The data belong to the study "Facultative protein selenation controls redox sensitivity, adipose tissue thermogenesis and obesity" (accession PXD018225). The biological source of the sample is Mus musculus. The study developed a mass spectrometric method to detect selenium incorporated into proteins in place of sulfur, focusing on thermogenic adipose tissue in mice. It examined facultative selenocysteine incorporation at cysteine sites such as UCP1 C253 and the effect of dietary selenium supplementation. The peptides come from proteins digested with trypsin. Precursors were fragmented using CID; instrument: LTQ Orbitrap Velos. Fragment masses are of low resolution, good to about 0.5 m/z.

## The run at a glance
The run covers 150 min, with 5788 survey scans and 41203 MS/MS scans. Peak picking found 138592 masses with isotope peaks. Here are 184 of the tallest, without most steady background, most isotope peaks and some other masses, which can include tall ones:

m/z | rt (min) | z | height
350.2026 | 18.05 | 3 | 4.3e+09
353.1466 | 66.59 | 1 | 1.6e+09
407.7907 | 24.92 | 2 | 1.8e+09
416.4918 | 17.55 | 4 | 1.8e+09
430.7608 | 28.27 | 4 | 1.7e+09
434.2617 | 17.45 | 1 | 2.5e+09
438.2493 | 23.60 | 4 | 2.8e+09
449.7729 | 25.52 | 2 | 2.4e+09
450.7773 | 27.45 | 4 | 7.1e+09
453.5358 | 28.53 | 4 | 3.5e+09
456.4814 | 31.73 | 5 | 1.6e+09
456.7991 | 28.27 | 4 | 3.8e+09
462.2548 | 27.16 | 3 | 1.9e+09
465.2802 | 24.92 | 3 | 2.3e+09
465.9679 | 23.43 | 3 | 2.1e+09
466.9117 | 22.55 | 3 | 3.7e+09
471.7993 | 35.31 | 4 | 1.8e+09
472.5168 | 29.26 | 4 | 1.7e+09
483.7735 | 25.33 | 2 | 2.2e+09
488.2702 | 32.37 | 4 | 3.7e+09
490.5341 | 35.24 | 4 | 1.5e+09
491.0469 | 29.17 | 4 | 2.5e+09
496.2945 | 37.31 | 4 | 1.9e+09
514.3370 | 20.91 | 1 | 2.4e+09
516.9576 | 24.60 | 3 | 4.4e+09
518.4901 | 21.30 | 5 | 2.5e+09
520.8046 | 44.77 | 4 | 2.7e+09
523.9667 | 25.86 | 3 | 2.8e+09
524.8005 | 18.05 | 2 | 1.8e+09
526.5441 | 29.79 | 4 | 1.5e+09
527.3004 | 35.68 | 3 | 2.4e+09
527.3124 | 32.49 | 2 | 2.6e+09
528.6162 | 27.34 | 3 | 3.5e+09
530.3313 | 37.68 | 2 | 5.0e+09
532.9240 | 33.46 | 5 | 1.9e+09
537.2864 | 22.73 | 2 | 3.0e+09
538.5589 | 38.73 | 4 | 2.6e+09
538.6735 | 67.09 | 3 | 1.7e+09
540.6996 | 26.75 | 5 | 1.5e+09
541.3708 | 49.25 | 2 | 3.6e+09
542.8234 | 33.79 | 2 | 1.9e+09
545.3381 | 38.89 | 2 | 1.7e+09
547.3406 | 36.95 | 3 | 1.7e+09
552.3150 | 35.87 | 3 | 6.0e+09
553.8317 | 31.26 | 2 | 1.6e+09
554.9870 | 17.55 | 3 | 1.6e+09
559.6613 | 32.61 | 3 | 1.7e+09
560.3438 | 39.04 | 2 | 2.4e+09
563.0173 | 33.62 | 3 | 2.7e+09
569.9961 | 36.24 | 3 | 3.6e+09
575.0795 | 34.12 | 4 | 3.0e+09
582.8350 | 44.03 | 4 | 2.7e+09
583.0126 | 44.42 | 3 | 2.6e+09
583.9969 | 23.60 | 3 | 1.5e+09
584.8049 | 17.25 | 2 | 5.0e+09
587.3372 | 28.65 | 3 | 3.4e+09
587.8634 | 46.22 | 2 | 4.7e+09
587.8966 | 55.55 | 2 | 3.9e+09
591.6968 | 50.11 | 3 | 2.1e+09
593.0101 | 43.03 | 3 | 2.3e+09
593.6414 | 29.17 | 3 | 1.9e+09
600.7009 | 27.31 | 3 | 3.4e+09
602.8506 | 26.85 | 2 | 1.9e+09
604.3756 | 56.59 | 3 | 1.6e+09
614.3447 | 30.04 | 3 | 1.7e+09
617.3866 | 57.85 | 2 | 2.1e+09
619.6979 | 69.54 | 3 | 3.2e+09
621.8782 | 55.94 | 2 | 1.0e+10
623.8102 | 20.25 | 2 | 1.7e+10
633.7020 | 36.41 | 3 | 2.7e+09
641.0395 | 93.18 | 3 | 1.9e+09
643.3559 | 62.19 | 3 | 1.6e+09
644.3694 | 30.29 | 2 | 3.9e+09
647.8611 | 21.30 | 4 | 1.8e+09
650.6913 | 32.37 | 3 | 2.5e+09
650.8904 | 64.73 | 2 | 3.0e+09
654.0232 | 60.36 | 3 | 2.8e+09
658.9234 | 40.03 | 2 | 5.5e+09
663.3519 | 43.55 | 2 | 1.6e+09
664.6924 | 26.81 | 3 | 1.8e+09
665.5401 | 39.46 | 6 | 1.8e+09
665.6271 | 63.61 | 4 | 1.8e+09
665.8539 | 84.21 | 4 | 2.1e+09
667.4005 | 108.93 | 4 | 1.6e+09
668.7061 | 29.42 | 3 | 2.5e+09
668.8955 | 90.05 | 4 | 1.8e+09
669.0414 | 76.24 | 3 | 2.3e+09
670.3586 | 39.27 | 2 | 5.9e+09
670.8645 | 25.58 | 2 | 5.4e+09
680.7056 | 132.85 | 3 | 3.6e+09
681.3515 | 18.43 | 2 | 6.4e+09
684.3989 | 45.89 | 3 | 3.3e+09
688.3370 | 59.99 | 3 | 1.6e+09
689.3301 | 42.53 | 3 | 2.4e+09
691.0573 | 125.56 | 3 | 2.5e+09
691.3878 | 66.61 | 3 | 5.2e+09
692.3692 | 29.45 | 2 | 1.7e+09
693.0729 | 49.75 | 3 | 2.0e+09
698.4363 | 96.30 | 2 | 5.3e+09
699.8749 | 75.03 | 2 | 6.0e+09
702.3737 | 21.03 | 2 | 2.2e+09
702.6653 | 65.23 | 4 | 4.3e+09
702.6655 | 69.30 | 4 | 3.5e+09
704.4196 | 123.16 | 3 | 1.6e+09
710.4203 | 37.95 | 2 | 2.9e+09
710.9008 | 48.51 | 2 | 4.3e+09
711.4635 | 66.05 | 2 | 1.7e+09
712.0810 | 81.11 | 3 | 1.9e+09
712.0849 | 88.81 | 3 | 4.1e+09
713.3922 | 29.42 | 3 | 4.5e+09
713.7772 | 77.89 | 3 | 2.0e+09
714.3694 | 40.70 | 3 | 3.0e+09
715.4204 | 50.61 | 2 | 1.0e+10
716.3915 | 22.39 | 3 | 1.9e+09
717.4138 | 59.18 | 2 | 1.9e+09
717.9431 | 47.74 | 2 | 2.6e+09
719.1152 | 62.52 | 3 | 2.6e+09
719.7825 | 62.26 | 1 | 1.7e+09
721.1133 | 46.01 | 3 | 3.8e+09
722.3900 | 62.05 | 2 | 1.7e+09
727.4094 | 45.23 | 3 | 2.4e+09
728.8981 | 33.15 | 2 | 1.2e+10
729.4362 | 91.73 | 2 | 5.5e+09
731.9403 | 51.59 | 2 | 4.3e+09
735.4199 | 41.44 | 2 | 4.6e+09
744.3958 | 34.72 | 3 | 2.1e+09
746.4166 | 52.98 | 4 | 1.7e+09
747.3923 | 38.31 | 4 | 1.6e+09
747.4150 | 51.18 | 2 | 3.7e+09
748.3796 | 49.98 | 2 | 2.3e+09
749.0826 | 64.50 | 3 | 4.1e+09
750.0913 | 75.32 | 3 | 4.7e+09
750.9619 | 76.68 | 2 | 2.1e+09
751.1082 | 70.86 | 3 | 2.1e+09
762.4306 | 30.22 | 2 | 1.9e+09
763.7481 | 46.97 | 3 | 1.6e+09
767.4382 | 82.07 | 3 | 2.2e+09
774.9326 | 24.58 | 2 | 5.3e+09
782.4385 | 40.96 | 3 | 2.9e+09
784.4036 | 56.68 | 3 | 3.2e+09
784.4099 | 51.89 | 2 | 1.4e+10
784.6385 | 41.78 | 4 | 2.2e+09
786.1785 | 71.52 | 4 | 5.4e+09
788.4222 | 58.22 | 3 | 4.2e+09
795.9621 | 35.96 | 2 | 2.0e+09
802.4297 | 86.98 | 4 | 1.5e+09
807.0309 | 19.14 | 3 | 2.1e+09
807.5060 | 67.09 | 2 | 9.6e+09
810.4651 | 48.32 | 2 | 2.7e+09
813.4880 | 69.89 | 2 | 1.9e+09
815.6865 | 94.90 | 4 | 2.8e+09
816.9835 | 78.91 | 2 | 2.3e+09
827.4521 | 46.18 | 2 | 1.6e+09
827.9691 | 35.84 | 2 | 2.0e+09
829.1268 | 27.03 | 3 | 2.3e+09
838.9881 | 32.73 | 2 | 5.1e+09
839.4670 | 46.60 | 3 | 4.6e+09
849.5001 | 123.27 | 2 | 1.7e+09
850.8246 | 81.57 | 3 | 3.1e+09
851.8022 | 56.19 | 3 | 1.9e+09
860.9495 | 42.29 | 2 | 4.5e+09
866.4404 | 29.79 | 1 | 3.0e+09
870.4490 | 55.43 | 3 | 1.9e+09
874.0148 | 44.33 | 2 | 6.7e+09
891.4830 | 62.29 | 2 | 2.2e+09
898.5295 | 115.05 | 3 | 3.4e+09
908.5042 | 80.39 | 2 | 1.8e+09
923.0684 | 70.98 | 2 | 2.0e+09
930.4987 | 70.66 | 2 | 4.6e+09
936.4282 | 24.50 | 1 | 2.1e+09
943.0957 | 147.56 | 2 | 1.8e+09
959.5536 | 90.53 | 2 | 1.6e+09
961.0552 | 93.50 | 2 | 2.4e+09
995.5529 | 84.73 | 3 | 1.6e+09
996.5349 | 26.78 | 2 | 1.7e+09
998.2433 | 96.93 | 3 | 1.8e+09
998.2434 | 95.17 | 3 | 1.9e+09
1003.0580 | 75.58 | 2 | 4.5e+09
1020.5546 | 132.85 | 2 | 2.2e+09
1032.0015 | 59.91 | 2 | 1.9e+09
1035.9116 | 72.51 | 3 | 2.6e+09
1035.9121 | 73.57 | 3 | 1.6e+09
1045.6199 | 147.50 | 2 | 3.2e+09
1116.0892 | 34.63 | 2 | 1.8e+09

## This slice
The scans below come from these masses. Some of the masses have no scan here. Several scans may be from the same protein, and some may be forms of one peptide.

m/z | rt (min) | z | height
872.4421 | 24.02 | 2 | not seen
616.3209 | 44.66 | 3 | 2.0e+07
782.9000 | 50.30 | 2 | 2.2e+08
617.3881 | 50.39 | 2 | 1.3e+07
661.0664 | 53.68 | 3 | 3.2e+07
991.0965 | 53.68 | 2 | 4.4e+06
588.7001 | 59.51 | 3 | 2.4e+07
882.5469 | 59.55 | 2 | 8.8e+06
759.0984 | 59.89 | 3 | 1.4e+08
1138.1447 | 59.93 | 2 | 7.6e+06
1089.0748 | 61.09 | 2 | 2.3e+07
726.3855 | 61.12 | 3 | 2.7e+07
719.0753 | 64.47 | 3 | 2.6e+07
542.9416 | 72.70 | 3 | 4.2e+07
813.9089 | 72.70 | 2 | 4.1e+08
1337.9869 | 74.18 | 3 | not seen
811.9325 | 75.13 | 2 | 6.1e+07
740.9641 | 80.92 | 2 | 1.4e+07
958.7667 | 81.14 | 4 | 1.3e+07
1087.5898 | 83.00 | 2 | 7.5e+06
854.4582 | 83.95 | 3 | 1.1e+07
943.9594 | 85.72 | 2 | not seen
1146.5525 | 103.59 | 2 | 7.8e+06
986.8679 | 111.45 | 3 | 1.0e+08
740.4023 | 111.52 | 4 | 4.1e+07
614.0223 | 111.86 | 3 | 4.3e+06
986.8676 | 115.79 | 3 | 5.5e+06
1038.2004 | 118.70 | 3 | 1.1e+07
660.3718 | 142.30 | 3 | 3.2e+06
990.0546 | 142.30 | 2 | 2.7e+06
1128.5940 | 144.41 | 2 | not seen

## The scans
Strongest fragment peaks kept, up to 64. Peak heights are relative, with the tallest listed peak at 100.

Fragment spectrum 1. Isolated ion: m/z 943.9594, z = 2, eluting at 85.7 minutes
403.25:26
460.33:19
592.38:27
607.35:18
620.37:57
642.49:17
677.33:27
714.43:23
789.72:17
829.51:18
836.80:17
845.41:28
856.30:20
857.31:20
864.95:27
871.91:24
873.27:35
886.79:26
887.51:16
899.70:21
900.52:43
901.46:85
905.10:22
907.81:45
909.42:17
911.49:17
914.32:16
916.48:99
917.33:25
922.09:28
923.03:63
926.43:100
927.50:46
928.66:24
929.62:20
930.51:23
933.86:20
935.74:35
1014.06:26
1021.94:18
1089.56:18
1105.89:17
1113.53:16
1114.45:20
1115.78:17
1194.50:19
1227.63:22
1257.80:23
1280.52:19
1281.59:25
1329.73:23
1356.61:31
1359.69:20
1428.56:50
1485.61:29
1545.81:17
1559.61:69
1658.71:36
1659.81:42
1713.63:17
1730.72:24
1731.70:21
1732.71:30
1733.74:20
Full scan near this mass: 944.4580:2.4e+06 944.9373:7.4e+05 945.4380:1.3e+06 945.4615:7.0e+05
Identified fragments: 403.25 y2 | 1280.52 y10 | 714.43 y11(2+) | 460.33 b2 | 607.35 b3 | 1113.53 b8 | 1089.56 y8-NH3
Leading candidate: [TMT6plex]-VMFSSFGQIEEC[Nethylmaleimide]R, probability 90%

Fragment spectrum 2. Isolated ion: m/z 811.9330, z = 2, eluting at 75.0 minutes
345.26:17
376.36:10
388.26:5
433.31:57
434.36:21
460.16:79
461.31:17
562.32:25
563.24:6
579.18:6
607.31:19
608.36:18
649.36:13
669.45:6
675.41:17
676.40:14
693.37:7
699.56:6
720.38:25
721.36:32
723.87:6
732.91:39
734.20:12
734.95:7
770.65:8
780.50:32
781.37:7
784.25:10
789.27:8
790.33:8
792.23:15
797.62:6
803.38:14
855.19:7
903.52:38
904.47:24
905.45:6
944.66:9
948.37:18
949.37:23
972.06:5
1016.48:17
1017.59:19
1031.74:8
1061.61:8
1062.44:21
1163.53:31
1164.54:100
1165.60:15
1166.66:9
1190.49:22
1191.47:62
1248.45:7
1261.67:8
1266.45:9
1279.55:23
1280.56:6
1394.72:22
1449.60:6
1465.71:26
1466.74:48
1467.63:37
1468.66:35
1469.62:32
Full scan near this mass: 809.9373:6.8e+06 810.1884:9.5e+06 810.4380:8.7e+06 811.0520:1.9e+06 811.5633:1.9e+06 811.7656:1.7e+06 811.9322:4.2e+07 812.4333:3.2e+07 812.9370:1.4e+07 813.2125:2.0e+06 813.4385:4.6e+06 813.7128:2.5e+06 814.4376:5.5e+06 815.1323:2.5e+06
Identified fragments: 376.36 y1 | 433.31 y2 | 562.32 y3 | 675.41 y4 | 903.52 y5 | 1016.48 y6 | 1163.53 y7 | 345.26 b1 | 460.16 b2 | 607.31 b3 | 720.38 b4 | 948.37 b5 | 1061.61 b6 | 1190.49 b7 | 1261.67 y8-NH3 | 579.18 a3 | 434.36 y2 iso1 | 461.31 b2 iso1 | 563.24 y3 iso1 | 904.47 y5 iso1
Leading candidate: [TMT6plex]-DDFLC[Nethylmaleimide]LEGK[TMT6plex], probability 99%

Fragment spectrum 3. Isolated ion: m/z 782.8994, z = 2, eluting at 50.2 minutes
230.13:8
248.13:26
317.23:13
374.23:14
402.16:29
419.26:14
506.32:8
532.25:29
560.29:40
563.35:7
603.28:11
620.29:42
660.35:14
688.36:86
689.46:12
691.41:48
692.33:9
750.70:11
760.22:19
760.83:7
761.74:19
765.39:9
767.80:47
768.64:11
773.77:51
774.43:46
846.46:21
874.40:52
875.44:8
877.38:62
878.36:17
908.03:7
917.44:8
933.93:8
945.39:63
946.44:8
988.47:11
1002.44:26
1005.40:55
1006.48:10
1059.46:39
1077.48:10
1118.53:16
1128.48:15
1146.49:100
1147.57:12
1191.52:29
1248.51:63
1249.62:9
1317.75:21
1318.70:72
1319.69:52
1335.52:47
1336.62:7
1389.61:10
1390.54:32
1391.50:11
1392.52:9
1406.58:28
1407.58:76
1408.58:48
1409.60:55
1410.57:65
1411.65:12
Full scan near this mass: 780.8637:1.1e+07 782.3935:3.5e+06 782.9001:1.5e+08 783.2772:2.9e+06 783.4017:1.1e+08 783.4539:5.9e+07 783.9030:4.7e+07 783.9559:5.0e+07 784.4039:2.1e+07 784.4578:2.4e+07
Identified fragments: 419.26 y3 | 506.32 y4 | 563.35 y5 | 620.29 y6 | 691.41 y7 | 877.38 y8 | 1005.40 y9 | 1191.52 y10 | 1248.51 y11 | 317.23 b1 | 374.23 b2 | 560.29 b3 | 688.36 b4 | 874.40 b5 | 945.39 b6 | 1002.44 b7 | 1059.46 b8 | 1146.49 b9 | 1390.54 b11 | 402.16 y3-NH3 | 603.28 y6-NH3 | 988.47 y9-NH3 | 1128.48 b9-H2O | 532.25 a3 | 660.35 a4 | 846.46 a5 | 917.44 a6 | 1118.53 a9 | 773.77 precursor-H2O(2+) | 689.46 b4 iso1 | 692.33 y7 iso1 | 875.44 b5 iso1 | 878.36 y8 iso1 | 946.44 b6 iso1 | 1006.48 y9 iso1 | 1147.57 b9 iso1 | 1249.62 y11 iso1 | 1391.50 b11 iso1
Leading candidate: [TMT6plex]-SGWQWAGGSPFR, probability 99%

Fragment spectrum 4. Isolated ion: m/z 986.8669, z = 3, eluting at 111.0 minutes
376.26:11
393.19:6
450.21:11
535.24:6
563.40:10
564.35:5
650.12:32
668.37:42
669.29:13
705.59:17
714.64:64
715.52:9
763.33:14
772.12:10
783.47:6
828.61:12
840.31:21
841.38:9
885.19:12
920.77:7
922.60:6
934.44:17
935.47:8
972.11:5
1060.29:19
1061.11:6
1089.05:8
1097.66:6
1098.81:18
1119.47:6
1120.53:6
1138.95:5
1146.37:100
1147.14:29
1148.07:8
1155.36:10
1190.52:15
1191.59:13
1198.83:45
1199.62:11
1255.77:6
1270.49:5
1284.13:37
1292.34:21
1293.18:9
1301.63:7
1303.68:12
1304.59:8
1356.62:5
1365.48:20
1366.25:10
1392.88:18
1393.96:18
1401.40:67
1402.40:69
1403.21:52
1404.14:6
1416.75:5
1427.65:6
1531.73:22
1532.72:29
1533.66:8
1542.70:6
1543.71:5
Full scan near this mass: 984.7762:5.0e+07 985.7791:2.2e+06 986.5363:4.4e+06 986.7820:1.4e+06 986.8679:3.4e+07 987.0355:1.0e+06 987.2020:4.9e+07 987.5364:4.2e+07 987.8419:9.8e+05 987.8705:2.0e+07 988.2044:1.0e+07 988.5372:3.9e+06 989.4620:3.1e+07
Identified fragments: 376.26 y1 | 668.37 y3 | 783.47 y4 | 840.31 y5 | 1427.65 y8 | 714.64 y8(2+) | 1542.70 y9 | 772.12 y9(2+) | 828.61 y10(2+) | 885.19 y11(2+) | 1098.81 y14(2+) | 1155.36 y15(2+) | 1198.83 y16(2+) | 1284.13 y18(2+) | 393.19 b1 | 450.21 b2 | 763.33 b5 | 1119.47 b7 | 1190.52 b8 | 1303.68 b9 | 1416.75 b10 | 1531.73 b11 | 1060.29 b14(2+) | 1089.05 b15(2+) | 1146.37 b16(2+) | 1292.34 b18(2+) | 535.24 a3 | 650.12 y7(2+) or b4 | 669.29 y3 iso1 | 841.38 y5 iso1 | 1191.59 b8 iso1 | 1304.59 b9 iso1 | 1543.71 y9 iso1
Leading candidate: [TMT6plex]-YGISLC[Nethylmaleimide]QAILDETK[TMT6plex]GDYEK[TMT6plex], probability 99%

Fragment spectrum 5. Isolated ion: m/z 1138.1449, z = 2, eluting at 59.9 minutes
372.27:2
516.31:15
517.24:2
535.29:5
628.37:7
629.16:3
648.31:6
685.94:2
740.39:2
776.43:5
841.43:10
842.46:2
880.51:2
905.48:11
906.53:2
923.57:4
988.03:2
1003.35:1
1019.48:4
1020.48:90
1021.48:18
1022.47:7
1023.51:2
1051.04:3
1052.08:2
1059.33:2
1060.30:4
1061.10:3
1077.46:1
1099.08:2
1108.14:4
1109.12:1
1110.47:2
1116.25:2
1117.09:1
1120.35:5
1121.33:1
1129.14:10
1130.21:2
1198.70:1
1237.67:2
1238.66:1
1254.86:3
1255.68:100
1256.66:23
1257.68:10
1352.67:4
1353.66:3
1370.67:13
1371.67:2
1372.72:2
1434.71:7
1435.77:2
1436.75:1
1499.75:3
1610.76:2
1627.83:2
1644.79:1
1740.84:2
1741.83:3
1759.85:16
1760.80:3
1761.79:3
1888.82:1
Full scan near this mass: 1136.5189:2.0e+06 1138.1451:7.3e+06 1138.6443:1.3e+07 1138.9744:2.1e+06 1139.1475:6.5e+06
Identified fragments: 516.31 y4 | 841.43 y7 | 1255.68 y9 | 628.37 y9(2+) | 1370.67 y10 | 1499.75 y11 | 1740.84 y13 | 988.03 y15(2+) | 535.29 b3 | 648.31 b4 | 776.43 b5 | 905.48 b6 | 1020.48 b7 | 1077.46 b8 | 1434.71 b9 | 1644.79 b11 | 1759.85 b12 | 880.51 b12(2+) | 1051.04 b15(2+) | 1237.67 y9-H2O | 1352.67 y10-H2O | 1610.76 y12-NH3 | 1741.83 b12-H2O | 1129.14 precursor-H2O(2+) | 842.46 y7 iso1 | 906.53 b6 iso1 | 1021.48 b7 iso1 | 1256.66 y9 iso1 | 1371.67 y10 iso1 | 1435.77 b9 iso1 | 1760.80 b12 iso1
Leading candidate: [TMT6plex]-AAYLQEN[Deamidated]GK[TMT6plex]PLDEVLR, probability 99%

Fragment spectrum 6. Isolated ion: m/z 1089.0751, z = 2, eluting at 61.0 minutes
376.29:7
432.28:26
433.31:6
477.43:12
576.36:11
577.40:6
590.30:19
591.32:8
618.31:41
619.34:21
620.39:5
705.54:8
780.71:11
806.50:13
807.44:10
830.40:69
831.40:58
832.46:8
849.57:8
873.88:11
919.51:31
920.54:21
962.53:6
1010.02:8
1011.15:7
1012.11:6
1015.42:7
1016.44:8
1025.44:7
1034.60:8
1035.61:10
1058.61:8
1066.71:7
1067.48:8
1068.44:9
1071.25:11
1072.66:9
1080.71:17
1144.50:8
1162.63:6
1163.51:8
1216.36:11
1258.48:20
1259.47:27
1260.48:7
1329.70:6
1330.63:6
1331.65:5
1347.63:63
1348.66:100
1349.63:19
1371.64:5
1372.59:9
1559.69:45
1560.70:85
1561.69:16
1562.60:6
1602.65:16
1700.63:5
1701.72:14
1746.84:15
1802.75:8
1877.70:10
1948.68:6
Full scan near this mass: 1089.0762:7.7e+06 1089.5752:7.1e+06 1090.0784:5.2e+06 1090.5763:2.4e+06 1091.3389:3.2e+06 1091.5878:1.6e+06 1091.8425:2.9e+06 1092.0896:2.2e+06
Identified fragments: 376.29 y1 | 477.43 y2 | 576.36 y3 | 705.54 y4 | 806.50 y5 | 919.51 y6 | 1034.60 y7 | 1162.63 y8 | 1347.63 y10 | 1559.69 y12 | 780.71 y12(2+) | 873.88 y13(2+) | 432.28 b2 | 618.31 b3 | 830.40 b5 | 1015.42 b7 | 1258.48 b9 | 1371.64 b10 | 1144.50 y8-H2O | 1329.70 y10-H2O | 590.30 a3 | 433.31 b2 iso1 | 619.34 b3 iso1 | 920.54 y6 iso1
Leading candidate: [TMT6plex]-AMWPDGQQDITEVTK[TMT6plex], probability 99%

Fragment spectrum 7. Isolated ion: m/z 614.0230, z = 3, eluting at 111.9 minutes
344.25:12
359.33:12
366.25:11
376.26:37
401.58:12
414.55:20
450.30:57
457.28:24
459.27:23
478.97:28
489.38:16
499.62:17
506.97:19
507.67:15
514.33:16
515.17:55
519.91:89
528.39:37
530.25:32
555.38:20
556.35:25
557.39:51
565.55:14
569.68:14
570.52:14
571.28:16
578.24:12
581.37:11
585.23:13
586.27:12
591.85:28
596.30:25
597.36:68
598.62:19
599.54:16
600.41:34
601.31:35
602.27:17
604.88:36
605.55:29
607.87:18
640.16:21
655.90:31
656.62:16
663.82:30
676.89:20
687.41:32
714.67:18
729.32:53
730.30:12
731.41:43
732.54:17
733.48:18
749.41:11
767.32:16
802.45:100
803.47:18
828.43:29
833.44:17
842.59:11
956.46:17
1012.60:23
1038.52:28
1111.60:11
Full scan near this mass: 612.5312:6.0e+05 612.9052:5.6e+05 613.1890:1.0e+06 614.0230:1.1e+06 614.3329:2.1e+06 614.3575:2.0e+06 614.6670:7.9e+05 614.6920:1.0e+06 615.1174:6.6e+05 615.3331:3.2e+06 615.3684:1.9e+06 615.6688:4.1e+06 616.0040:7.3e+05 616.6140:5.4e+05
Identified fragments: 459.27 y3 | 530.25 y4 | 601.31 y5 | 729.32 y6 | 828.43 y7 | 1038.52 y9 | 519.91 y9(2+) | 555.38 y10(2+) | 749.41 y14(2+) | 600.41 b4 | 731.41 b5 | 802.45 b6 | 450.30 b7(2+) | 1012.60 b8 | 506.97 b8(2+) | 1111.60 b9 | 556.35 b9(2+) | 655.90 b11(2+) | 833.44 b14(2+) | 414.55 y11(3+) or y7(2+) | 602.27 y5 iso1 | 730.30 y6 iso1 | 732.54 b5 iso1 | 803.47 b6 iso1
Leading candidate: [TMT6plex]-LGSIMAPLVQAAFHR, probability 99%

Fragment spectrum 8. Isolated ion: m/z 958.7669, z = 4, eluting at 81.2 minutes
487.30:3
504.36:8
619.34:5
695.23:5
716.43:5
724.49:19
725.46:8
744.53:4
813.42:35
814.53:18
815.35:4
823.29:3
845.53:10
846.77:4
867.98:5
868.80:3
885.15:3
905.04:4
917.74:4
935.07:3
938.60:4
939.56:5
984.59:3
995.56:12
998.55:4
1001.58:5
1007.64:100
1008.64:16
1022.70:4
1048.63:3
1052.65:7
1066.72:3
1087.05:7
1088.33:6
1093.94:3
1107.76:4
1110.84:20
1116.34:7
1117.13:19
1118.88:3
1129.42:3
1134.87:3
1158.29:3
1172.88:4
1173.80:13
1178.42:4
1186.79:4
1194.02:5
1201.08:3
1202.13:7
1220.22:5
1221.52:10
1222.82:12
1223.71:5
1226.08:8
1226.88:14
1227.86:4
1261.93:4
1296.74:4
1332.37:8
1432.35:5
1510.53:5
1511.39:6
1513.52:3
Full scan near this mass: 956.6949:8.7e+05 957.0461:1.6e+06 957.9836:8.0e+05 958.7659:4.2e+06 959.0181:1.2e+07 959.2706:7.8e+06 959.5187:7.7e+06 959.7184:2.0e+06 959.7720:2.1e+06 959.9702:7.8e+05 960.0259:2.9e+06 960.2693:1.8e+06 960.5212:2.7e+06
Identified fragments: 504.36 y2 | 619.34 y3 | 716.43 y4 | 813.42 y5 | 724.49 b9(2+) | 845.53 b11(2+) | 938.60 b13(2+) | 995.56 b14(2+) | 1222.82 b18(2+) | 1007.64 b21(3+) | 487.30 y2-NH3 | 814.53 y5 iso1
Leading candidate: [TMT6plex]-AMEEMN[Ammonia-loss]GK[TMT6plex]DLEGENIEIVFAK[TMT6plex]PPDQK[TMT6plex], probability 60%

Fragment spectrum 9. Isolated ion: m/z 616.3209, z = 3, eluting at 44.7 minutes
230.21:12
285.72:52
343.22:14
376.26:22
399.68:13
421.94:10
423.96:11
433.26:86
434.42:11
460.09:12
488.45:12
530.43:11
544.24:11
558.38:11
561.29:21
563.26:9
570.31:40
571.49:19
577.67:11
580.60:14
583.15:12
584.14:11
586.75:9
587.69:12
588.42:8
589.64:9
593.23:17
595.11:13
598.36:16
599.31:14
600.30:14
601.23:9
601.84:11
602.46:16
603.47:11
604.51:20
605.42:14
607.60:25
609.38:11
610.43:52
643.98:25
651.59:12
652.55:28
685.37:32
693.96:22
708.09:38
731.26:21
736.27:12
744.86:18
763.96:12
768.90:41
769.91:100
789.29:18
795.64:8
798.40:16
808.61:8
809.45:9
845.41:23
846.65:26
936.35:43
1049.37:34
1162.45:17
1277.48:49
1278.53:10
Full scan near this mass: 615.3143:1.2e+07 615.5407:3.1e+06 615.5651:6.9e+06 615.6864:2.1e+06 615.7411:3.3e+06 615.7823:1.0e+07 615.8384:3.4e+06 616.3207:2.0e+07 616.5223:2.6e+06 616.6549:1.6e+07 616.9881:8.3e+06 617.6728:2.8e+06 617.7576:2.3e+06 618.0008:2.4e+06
Identified fragments: 376.26 y1 | 433.26 y2 | 570.31 y3 | 285.72 y3(2+) | 685.37 y4 | 343.22 y4(2+) | 798.40 y5 | 399.68 y5(2+) | 643.98 y8(2+) | 561.29 b3 | 789.29 b4 | 936.35 b5 | 1049.37 b6 | 1162.45 b7 | 1277.48 b8 | 708.09 b9(2+) | 736.27 b10(2+) | 610.43 precursor-H2O(3+) | 434.42 y2 iso1 | 571.49 y3 iso1 | 1278.53 b8 iso1
Leading candidate: [TMT6plex]-SEDC[Nethylmaleimide]FILDHGK[TMT6plex], probability 99%

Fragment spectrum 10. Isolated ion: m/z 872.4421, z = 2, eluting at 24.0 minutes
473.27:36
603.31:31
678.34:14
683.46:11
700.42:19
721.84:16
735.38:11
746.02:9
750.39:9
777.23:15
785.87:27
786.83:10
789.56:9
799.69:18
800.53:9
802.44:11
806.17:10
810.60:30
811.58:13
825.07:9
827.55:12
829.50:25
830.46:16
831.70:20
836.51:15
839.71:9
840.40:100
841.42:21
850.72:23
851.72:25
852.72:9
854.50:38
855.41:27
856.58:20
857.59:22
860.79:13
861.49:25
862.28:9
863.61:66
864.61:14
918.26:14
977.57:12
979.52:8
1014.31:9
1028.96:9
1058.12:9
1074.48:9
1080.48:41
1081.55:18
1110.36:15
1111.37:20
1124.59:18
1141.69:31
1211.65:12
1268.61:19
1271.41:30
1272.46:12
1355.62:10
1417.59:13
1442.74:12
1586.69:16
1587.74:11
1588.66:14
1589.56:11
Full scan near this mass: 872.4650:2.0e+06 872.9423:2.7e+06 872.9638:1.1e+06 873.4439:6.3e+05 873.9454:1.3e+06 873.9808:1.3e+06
Identified fragments: 473.27 y2 | 700.42 y4 | 977.57 y6 | 1124.59 y7 | 1211.65 y8 | 1268.61 y9 | 1355.62 y10 | 678.34 y10(2+) | 1442.74 y11 | 721.84 y11(2+) | 785.87 y12(2+) | 1271.41 b11 | 863.61 precursor-H2O(2+) | 1272.46 b11 iso1
Leading candidate: [Acetyl]-MQSSGSFNYARPK[TMT6plex], probability 99%

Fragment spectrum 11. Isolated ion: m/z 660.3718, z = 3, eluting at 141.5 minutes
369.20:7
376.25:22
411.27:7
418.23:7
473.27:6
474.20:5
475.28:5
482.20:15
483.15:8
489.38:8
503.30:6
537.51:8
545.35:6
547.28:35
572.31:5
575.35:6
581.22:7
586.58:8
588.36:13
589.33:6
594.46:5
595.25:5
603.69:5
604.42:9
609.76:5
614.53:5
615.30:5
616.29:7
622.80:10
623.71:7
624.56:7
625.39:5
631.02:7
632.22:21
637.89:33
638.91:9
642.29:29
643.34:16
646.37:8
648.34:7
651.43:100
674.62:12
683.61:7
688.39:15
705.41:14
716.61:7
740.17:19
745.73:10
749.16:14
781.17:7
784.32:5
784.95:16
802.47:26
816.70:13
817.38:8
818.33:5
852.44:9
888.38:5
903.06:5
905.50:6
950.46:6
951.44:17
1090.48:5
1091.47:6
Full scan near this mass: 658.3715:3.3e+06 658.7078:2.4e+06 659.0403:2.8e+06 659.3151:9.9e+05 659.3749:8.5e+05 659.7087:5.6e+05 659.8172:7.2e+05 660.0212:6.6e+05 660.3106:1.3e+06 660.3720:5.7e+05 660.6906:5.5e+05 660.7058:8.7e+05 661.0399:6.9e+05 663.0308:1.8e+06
Identified fragments: 376.25 y1 | 489.38 y2 | 604.42 y3 | 705.41 y4 | 951.44 y6 | 646.37 y10(2+) | 588.36 b8(2+) | 637.89 b9(2+) | 802.47 b12(2+)
Leading candidate: [TMT6plex]-TEC[Nethylmaleimide]GLLGFVTDLK[TMT6plex], probability 99%

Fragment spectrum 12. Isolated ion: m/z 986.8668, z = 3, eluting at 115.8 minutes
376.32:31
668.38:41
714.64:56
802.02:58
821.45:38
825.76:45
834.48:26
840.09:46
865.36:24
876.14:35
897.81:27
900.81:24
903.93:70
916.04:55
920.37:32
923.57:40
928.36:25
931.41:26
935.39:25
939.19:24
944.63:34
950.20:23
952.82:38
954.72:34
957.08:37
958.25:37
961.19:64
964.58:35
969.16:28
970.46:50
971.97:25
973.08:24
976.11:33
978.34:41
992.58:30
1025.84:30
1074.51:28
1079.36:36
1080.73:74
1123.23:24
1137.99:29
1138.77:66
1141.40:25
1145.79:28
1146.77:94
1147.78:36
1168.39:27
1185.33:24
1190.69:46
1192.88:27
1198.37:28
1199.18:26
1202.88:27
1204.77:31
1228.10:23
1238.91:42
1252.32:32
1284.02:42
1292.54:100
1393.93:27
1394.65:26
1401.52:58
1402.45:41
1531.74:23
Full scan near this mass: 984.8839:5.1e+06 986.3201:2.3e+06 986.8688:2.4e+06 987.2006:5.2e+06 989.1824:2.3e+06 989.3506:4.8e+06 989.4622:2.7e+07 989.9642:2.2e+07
The same precursor as scan 4, but 5 min later. Recurring here: scan 4's b8, b11, b18(2+), y1, y3, y8(2+) and y18(2+).
Identified fragments: 376.32 y1 | 668.38 y3 | 714.64 y8(2+) | 920.37 y12(2+) | 1284.02 y18(2+) | 1190.69 b8 | 1531.74 b11 | 1228.10 b17(2+) | 1292.54 b18(2+)
Leading candidate: [TMT6plex]-YGISLC[Nethylmaleimide]QAILDETK[TMT6plex]GDYEK[TMT6plex], probability 98%

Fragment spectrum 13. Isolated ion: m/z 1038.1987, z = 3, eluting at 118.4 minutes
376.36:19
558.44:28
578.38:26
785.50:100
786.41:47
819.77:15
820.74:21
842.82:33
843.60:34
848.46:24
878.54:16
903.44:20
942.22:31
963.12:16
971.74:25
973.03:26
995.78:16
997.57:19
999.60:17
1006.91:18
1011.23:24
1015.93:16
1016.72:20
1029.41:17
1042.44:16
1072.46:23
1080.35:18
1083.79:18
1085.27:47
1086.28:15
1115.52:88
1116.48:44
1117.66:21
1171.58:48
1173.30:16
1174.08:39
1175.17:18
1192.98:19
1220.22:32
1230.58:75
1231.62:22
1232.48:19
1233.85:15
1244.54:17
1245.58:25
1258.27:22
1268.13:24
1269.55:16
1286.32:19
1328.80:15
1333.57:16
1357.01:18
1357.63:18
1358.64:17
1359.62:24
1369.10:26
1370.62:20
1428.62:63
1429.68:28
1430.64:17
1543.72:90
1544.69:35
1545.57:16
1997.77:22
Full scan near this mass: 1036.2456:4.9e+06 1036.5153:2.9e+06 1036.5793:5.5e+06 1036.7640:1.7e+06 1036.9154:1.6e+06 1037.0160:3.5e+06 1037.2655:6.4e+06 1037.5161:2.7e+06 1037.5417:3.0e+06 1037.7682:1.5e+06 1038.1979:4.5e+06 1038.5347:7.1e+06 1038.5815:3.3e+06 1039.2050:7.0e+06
Identified fragments: 376.36 y1 | 578.38 y3 | 903.44 y6 | 1115.52 y8 | 558.44 y8(2+) | 1230.58 y9 | 1359.62 y10 | 842.82 y13(2+) | 878.54 y14(2+) | 971.74 y15(2+) | 1085.27 y17(2+) | 1042.44 b8 | 1171.58 b9 | 1357.63 b10 | 1428.62 b11 | 1543.72 b12 | 820.74 b13(2+) | 942.22 b15(2+) | 1997.77 b16 | 999.60 b16(2+) | 1268.13 b21(2+) | 1333.57 b22(2+) | 1369.10 b23(2+) | 785.50 b5 or y12(2+) | 1116.48 y8 iso1 | 1231.62 y9 iso1 | 1358.64 b10 iso1 | 1429.68 b11 iso1 | 1544.69 b12 iso1
Leading candidate: [TMT6plex]-VWGNVGTVEWADPIEDPDPEVMAK[TMT6plex], probability 99%

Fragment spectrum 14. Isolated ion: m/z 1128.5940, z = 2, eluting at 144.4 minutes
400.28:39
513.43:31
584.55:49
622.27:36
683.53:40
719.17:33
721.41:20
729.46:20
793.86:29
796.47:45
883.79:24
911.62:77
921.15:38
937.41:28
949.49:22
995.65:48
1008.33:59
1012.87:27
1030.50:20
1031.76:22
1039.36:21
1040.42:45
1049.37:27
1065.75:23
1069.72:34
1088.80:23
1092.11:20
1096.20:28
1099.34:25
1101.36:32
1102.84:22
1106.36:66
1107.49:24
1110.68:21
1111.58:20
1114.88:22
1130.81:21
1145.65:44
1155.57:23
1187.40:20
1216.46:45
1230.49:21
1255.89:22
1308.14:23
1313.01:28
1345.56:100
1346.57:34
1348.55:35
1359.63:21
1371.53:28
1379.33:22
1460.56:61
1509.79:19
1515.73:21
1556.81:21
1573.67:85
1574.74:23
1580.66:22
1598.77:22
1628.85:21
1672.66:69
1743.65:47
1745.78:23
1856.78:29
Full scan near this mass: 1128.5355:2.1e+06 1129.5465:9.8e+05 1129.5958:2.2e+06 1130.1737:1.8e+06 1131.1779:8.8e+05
Identified fragments: 729.46 y7 | 1145.65 y10 | 1216.46 y11 | 1345.56 y12 | 1460.56 y13 | 1573.67 y14 | 1672.66 y15 | 1743.65 y16 | 1856.78 y17 | 400.28 b2 | 513.43 b3 | 584.55 b4 | 683.53 b5 | 796.47 b6 | 911.62 b7 | 1040.42 b8 | 1598.77 b13 | 1509.79 b12-H2O | 1580.66 b13-H2O | 1346.57 y12 iso1 | 1574.74 y14 iso1
Leading candidate: [TMT6plex]-GILAVLDEAC[Nethylmaleimide]STAGPITDR, probability 99%

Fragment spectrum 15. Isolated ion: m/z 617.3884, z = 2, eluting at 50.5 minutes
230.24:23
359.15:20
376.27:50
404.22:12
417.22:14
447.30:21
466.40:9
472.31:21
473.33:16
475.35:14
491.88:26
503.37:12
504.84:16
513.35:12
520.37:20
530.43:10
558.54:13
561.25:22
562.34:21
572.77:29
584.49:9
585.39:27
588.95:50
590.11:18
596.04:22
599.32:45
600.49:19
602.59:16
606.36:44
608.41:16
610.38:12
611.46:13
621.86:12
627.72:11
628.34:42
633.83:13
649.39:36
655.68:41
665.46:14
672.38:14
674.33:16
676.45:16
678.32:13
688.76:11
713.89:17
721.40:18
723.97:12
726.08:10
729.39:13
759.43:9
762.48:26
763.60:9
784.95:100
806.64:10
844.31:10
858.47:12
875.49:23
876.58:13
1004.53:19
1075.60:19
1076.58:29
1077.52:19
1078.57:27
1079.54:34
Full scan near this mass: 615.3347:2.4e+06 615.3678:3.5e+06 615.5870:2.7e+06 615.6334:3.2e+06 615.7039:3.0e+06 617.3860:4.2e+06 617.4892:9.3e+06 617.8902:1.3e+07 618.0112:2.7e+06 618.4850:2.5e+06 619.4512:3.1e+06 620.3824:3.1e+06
Identified fragments: 376.27 y1 | 475.35 y2 | 606.36 y3 | 721.40 y4 | 513.35 b3 | 628.34 b4 | 759.43 b5 | 858.47 b6 | 610.38 b4-H2O | 608.41 precursor-H2O(2+)
Leading candidate: [TMT6plex]-GLIDMVK[TMT6plex], probability 90%

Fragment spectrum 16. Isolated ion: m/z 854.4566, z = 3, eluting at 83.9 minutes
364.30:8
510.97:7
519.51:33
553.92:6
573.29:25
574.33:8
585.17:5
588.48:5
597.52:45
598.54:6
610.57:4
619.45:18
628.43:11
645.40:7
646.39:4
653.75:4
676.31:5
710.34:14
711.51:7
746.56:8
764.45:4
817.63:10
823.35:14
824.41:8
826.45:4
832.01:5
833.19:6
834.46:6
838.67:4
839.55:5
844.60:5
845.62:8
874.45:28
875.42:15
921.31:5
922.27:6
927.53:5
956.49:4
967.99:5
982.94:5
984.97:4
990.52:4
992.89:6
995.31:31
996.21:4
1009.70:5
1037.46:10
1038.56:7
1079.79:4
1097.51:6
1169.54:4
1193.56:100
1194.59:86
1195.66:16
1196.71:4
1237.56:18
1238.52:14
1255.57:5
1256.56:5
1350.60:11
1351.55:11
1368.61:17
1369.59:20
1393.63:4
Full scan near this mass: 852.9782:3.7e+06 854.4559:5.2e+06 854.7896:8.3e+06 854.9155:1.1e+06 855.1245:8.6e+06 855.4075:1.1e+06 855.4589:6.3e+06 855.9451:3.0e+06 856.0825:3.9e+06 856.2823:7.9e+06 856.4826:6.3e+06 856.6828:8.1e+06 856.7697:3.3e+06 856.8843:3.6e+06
Identified fragments: 573.29 y5 | 710.34 y6 | 823.35 y7 | 1193.56 y11 | 597.52 y11(2+) | 653.75 y12(2+) | 1393.63 y13 | 844.60 y15(2+) | 645.40 b4 | 874.45 b6 | 1037.46 b7 | 519.51 b7(2+) | 1255.57 b9 | 1368.61 b10 | 995.31 b16(2+) | 1237.56 b9-H2O | 1350.60 b10-H2O | 628.43 b9(2+) or b4-NH3 | 574.33 y5 iso1 | 711.51 y6 iso1 | 824.41 y7 iso1 | 875.42 b6 iso1 | 1038.56 b7 iso1 | 1194.59 y11 iso1 | 1256.56 b9 iso1 | 1351.55 b10-H2O iso1
Leading candidate: [TMT6plex]-QSSLTQYMSIPSSVIHPAMVR, probability 99%

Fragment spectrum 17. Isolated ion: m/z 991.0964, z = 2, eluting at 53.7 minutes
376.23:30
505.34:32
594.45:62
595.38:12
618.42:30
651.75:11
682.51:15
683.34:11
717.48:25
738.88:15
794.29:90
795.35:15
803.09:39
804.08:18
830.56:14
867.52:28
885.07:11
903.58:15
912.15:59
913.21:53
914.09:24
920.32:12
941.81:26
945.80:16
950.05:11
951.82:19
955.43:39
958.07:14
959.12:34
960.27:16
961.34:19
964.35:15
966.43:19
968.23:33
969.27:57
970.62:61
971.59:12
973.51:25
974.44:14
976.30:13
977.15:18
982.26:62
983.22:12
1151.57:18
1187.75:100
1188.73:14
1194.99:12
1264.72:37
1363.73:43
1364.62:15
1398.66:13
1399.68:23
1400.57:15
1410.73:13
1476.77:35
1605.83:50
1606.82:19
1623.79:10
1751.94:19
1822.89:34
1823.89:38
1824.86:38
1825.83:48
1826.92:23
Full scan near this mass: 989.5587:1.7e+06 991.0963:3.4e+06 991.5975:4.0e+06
Identified fragments: 376.23 y1 | 505.34 y2 | 618.42 y3 | 717.48 y4 | 830.56 y5 | 1187.75 y6 | 594.45 y6(2+) | 803.09 y10(2+) | 794.29 b5 | 1151.57 b6 | 1264.72 b7 | 1363.73 b8 | 682.51 b8(2+) | 1476.77 b9 | 738.88 b9(2+) | 1605.83 b10 | 982.26 precursor-H2O(2+) | 795.35 b5 iso1 | 1188.73 y6 iso1 | 1364.62 b8 iso1 | 1606.82 b10 iso1
Leading candidate: [TMT6plex]-FGMNDK[TMT6plex]IVIEK[TMT6plex], probability 99%

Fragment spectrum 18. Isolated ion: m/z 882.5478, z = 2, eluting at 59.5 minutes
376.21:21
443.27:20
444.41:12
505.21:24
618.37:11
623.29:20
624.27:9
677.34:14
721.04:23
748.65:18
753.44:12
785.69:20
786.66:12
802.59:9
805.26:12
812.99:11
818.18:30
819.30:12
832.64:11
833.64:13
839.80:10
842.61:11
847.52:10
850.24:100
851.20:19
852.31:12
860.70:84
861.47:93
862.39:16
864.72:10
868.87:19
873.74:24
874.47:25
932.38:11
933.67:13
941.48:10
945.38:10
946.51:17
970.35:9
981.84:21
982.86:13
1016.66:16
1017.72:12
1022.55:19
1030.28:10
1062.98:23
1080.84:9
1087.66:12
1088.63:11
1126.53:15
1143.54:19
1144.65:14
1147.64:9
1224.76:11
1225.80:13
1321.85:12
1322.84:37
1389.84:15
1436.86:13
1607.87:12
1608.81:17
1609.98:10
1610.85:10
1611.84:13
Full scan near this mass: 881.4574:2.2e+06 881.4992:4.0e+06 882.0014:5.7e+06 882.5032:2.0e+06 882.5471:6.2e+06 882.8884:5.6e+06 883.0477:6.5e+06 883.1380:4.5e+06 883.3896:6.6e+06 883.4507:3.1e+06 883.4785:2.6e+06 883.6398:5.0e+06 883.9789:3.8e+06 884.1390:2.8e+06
Identified fragments: 376.21 y1 | 505.21 y2 | 618.37 y3 | 832.64 y5 | 1016.66 y7 | 1087.66 y8 | 1224.76 y9 | 1321.85 y10 | 443.27 b2 | 677.34 b4 | 748.65 b5 | 932.38 b7 | 873.74 precursor-H2O(2+) | 1017.72 y7 iso1
Leading candidate: [TMT6plex]-VNPHAALTLLEK[TMT6plex], probability 99%

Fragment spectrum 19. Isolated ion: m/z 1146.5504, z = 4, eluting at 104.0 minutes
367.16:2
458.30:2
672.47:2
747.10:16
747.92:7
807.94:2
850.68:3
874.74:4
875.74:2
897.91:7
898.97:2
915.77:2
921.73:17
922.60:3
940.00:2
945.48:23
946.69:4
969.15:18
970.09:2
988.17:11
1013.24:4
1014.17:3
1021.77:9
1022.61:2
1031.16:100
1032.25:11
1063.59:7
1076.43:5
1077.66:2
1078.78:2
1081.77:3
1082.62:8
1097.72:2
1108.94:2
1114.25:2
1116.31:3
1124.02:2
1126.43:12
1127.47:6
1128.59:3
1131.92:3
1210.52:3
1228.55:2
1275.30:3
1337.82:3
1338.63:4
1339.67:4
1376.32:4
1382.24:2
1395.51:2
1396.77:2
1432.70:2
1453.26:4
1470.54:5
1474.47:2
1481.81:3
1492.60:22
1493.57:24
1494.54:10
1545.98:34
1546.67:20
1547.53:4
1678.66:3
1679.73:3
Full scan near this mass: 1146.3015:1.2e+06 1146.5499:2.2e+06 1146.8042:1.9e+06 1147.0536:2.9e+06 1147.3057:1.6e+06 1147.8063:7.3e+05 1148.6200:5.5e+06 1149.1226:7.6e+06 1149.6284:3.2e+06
Identified fragments: 458.30 y4 | 1126.43 y9 | 1338.63 y11 | 1395.51 y12 | 1492.60 y13 | 747.10 y13(2+) | 1678.66 y15 | 1081.77 y21(2+) | 1063.59 b7 | 1210.52 b16(2+) | 1275.30 b17(2+) | 921.73 b20(3+) | 945.48 b21(3+) | 969.15 b22(3+) | 988.17 b23(3+) | 1545.98 b24(2+) | 1031.16 b24(3+) | 1127.47 y9 iso1 | 1339.67 y11 iso1 | 1493.57 y13 iso1 | 1679.73 y15 iso1
Leading candidate: [TMT6plex]-VDIDEFDENK[TMT6plex]FVDEHEEAAAAAGEPGPDPC[Nethylmaleimide]EVDGLLR at M+1, probability 85% or [TMT6plex]-VDIDEFDEN[Deamidated]K[TMT6plex]FVDEHEEAAAAAGEPGPDPC[Nethylmaleimide]EVDGLLR, probability 15%
A deamidated peptide is hard to tell from a heavier isotope of the unmodified one.

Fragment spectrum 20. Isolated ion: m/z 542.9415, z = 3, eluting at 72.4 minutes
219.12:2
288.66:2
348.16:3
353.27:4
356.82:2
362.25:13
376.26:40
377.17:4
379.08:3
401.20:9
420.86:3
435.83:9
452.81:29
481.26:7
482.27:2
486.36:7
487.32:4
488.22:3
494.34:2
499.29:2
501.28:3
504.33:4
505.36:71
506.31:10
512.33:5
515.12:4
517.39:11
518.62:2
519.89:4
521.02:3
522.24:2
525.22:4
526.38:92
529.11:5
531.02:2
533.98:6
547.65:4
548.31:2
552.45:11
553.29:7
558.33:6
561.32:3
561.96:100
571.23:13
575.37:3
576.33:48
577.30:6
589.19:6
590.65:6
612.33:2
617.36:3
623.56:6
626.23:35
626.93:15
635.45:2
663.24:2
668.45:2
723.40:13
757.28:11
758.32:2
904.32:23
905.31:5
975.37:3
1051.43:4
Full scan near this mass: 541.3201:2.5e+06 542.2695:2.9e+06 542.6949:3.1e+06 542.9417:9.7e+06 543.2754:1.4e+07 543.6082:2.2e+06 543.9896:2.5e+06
Identified fragments: 376.26 y1 | 505.36 y2 | 576.33 y3 | 288.66 y3(2+) | 723.40 y4 | 362.25 y4(2+) | 435.83 y5(2+) | 519.89 y7(2+) | 401.20 b3 | 589.19 b5 | 757.28 b7 | 904.32 b8 | 452.81 b8(2+) | 1051.43 b9 | 526.38 b9(2+) | 561.96 b10(2+) | 626.23 b11(2+) | 558.33 y3-H2O | 571.23 b5-H2O | 517.39 b9-H2O(2+) | 377.17 y1 iso1 | 506.31 y2 iso1 | 577.30 y3 iso1 | 758.32 b7 iso1 | 905.31 b8 iso1
Leading candidate: C[Nethylmaleimide]ATSTPAFFAEK[TMT6plex], probability 99%

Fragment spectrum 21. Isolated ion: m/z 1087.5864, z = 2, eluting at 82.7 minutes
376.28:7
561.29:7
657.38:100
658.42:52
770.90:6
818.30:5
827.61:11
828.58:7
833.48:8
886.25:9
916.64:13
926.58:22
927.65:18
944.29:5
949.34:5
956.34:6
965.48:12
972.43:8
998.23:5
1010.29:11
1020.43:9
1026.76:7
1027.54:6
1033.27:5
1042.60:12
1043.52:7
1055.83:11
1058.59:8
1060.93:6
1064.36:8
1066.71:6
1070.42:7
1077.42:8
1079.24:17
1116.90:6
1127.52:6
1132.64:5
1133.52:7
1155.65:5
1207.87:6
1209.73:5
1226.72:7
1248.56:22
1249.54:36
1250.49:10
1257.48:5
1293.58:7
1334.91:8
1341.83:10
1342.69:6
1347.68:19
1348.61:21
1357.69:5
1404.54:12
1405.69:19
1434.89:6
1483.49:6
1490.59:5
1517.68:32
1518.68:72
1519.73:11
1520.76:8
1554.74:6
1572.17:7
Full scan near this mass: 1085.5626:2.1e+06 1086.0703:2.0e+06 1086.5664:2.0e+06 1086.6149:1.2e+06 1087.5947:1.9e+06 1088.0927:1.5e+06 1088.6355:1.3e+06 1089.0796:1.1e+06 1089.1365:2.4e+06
Identified fragments: 376.28 y1 | 657.38 y4 | 827.61 y6 | 926.58 y7 | 561.29 b3 | 818.30 b5 | 949.34 b6 | 1020.43 b7 | 1133.52 b8 | 1248.56 b9 | 1347.68 b10 | 1404.54 b11 | 1517.68 b12 | 658.42 y4 iso1 | 828.58 y6 iso1
Leading candidate: [TMT6plex]-AEMEQMALDVGLPPSK[TMT6plex], probability 99%

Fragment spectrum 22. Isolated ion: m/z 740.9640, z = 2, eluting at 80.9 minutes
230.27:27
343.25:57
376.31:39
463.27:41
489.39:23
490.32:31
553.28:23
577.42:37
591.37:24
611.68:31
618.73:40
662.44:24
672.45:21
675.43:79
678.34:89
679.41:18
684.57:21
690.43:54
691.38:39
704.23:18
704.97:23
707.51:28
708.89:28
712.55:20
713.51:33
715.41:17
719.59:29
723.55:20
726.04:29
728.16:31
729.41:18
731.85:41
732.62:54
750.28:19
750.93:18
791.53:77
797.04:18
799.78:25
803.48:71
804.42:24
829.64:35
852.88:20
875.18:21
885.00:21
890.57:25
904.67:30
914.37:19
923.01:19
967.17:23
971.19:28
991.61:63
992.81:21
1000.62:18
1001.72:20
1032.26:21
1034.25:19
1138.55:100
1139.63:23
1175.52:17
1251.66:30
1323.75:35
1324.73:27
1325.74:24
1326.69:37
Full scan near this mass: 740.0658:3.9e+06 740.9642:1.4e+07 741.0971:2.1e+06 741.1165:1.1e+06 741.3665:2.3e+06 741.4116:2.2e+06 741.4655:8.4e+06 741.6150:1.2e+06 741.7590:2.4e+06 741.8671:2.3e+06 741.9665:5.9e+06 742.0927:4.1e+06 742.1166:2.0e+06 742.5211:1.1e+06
Identified fragments: 376.31 y1 | 463.27 y2 | 591.37 y3 | 678.34 y4 | 791.53 y5 | 904.67 y6 | 991.61 y7 | 1138.55 y8 | 343.25 b1 | 490.32 b2 | 577.42 b3 | 690.43 b4 | 803.48 b5 | 890.57 b6 | 672.45 b4-H2O | 1000.62 b7-H2O | 662.44 a4 | 731.85 precursor-H2O(2+) | 679.41 y4 iso1 | 804.42 b5 iso1 | 1139.63 y8 iso1
Leading candidate: [TMT6plex]-IFSILSQSK[TMT6plex], probability 99%

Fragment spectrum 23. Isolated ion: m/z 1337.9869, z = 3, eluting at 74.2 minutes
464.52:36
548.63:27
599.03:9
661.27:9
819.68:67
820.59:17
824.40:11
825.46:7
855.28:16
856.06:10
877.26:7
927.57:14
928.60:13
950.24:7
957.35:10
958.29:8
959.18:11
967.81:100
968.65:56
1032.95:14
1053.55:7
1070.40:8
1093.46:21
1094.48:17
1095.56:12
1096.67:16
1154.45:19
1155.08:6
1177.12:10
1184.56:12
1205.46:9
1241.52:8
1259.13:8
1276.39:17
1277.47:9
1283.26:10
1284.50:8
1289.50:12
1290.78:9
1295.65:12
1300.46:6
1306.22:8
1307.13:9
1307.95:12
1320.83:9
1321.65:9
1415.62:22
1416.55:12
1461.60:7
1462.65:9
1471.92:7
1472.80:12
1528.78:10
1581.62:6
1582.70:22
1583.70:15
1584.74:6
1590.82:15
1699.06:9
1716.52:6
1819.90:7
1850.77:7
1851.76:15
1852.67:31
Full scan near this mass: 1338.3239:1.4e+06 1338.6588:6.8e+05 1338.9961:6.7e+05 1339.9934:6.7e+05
Identified fragments: 927.57 y4 | 464.52 y4(2+) | 548.63 y6(2+) | 599.03 y7(2+) | 819.68 y11(2+) | 855.28 y12(2+) | 967.81 y14(2+) | 1096.67 y16(2+) | 1154.45 y17(2+) | 1276.39 y19(2+) | 1415.62 y21(2+) | 1471.92 y22(2+) | 1528.78 y23(2+) | 957.35 b8 | 1070.40 b9 | 1461.60 b12 | 1819.90 y13-NH3 | 1053.55 b9-NH3 | 1582.70 b28-H2O(2+) | 958.29 b8 iso1
Leading candidate: [Acetyl]-AEQDVENELLDYDEDEEPQAPQESTPAPPK[TMT6plex]K[TMT6plex], probability 90%

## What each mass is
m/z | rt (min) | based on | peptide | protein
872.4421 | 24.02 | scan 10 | [Acetyl]-MQSSGSFNYARPK[TMT6plex] | Palld
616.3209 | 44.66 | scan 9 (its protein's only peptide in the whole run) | [TMT6plex]-SEDC[Nethylmaleimide]FILDHGK[TMT6plex] | GSN of Bos taurus, a contaminant (rests on one peptide)
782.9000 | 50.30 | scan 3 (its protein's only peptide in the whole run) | [TMT6plex]-SGWQWAGGSPFR | Mrc1 (rests on one peptide)
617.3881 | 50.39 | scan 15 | [TMT6plex]-GLIDMVK[TMT6plex] | Abca1
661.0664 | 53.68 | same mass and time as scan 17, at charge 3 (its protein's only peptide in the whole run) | [TMT6plex]-FGMNDK[TMT6plex]IVIEK[TMT6plex] | Ap2m1 (rests on one peptide)
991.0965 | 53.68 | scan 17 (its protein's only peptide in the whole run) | [TMT6plex]-FGMNDK[TMT6plex]IVIEK[TMT6plex] | Ap2m1 (rests on one peptide)
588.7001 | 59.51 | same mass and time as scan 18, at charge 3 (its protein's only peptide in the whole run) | [TMT6plex]-VNPHAALTLLEK[TMT6plex] | Exoc6 (rests on one peptide)
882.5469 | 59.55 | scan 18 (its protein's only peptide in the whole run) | [TMT6plex]-VNPHAALTLLEK[TMT6plex] | Exoc6 (rests on one peptide)
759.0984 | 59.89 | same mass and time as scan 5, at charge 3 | [TMT6plex]-AAYLQEN[Deamidated]GK[TMT6plex]PLDEVLR | Anxa1
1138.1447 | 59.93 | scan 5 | [TMT6plex]-AAYLQEN[Deamidated]GK[TMT6plex]PLDEVLR | Anxa1
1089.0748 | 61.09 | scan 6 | [TMT6plex]-AMWPDGQQDITEVTK[TMT6plex] | Myo1g
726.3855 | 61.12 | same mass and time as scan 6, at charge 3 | [TMT6plex]-AMWPDGQQDITEVTK[TMT6plex] | Myo1g
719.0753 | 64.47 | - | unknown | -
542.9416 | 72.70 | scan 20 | C[Nethylmaleimide]ATSTPAFFAEK[TMT6plex] | Anxa1
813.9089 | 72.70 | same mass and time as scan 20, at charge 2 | C[Nethylmaleimide]ATSTPAFFAEK[TMT6plex] | Anxa1
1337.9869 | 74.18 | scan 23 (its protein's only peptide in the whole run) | [Acetyl]-AEQDVENELLDYDEDEEPQAPQESTPAPPK[TMT6plex]K[TMT6plex] | Ddx39a (rests on one peptide)
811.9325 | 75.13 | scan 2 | [TMT6plex]-DDFLC[Nethylmaleimide]LEGK[TMT6plex] | Atp2b4
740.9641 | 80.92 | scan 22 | [TMT6plex]-IFSILSQSK[TMT6plex] | Abca1
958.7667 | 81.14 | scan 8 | [TMT6plex]-AMEEMN[Ammonia-loss]GK[TMT6plex]DLEGENIEIVFAK[TMT6plex]PPDQK[TMT6plex] (uncertain) | Syncrip, if the peptide is right
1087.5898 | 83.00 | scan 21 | [TMT6plex]-AEMEQMALDVGLPPSK[TMT6plex] | Abca1
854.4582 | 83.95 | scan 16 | [TMT6plex]-QSSLTQYMSIPSSVIHPAMVR | Eif2b4
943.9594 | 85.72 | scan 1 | [TMT6plex]-VMFSSFGQIEEC[Nethylmaleimide]R | Celf1
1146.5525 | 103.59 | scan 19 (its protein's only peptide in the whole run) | [TMT6plex]-VDIDEFDENK[TMT6plex]FVDEHEEAAAAAGEPGPDPC[Nethylmaleimide]EVDGLLR at M+1 | Arpc5l (rests on one peptide)
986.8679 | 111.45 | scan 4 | [TMT6plex]-YGISLC[Nethylmaleimide]QAILDETK[TMT6plex]GDYEK[TMT6plex] | Anxa1
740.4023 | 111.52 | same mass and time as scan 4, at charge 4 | [TMT6plex]-YGISLC[Nethylmaleimide]QAILDETK[TMT6plex]GDYEK[TMT6plex] | Anxa1
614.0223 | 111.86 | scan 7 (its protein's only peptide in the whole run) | [TMT6plex]-LGSIMAPLVQAAFHR | Adamts2 (rests on one peptide)
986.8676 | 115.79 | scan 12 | [TMT6plex]-YGISLC[Nethylmaleimide]QAILDETK[TMT6plex]GDYEK[TMT6plex] | Anxa1
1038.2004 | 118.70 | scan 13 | [TMT6plex]-VWGNVGTVEWADPIEDPDPEVMAK[TMT6plex] | Syncrip
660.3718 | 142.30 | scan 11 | [TMT6plex]-TEC[Nethylmaleimide]GLLGFVTDLK[TMT6plex] | Atp2b4
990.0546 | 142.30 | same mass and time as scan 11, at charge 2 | [TMT6plex]-TEC[Nethylmaleimide]GLLGFVTDLK[TMT6plex] | Atp2b4
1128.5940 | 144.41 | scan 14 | [TMT6plex]-GILAVLDEAC[Nethylmaleimide]STAGPITDR | Myo1g

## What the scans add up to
- Scans 2 and 11: 2 peptides of Plasma membrane calcium-transporting ATPase 4 (Atp2b4, Q6Q477). These scans cover residues 536-548 and 718-726 of its 1205 residues.
- Scans 4, 5, 12 and 20: 3 peptides of Annexin A1 (Anxa1, P10107). These scans cover residues 82-97, 270-281 and 319-337 of its 346 residues.
- Scans 6 and 14: 2 peptides of Unconventional myosin-Ig (Myo1g, Q5SUA5). These scans cover residues 469-487 and 563-577 of its 1024 residues.
- Scans 15, 21 and 22: 3 peptides of Phospholipid-transporting ATPase ABCA1 (Abca1, P41233). These scans cover residues 1010-1025, 1818-1824 and 2190-2198 of its 2261 residues.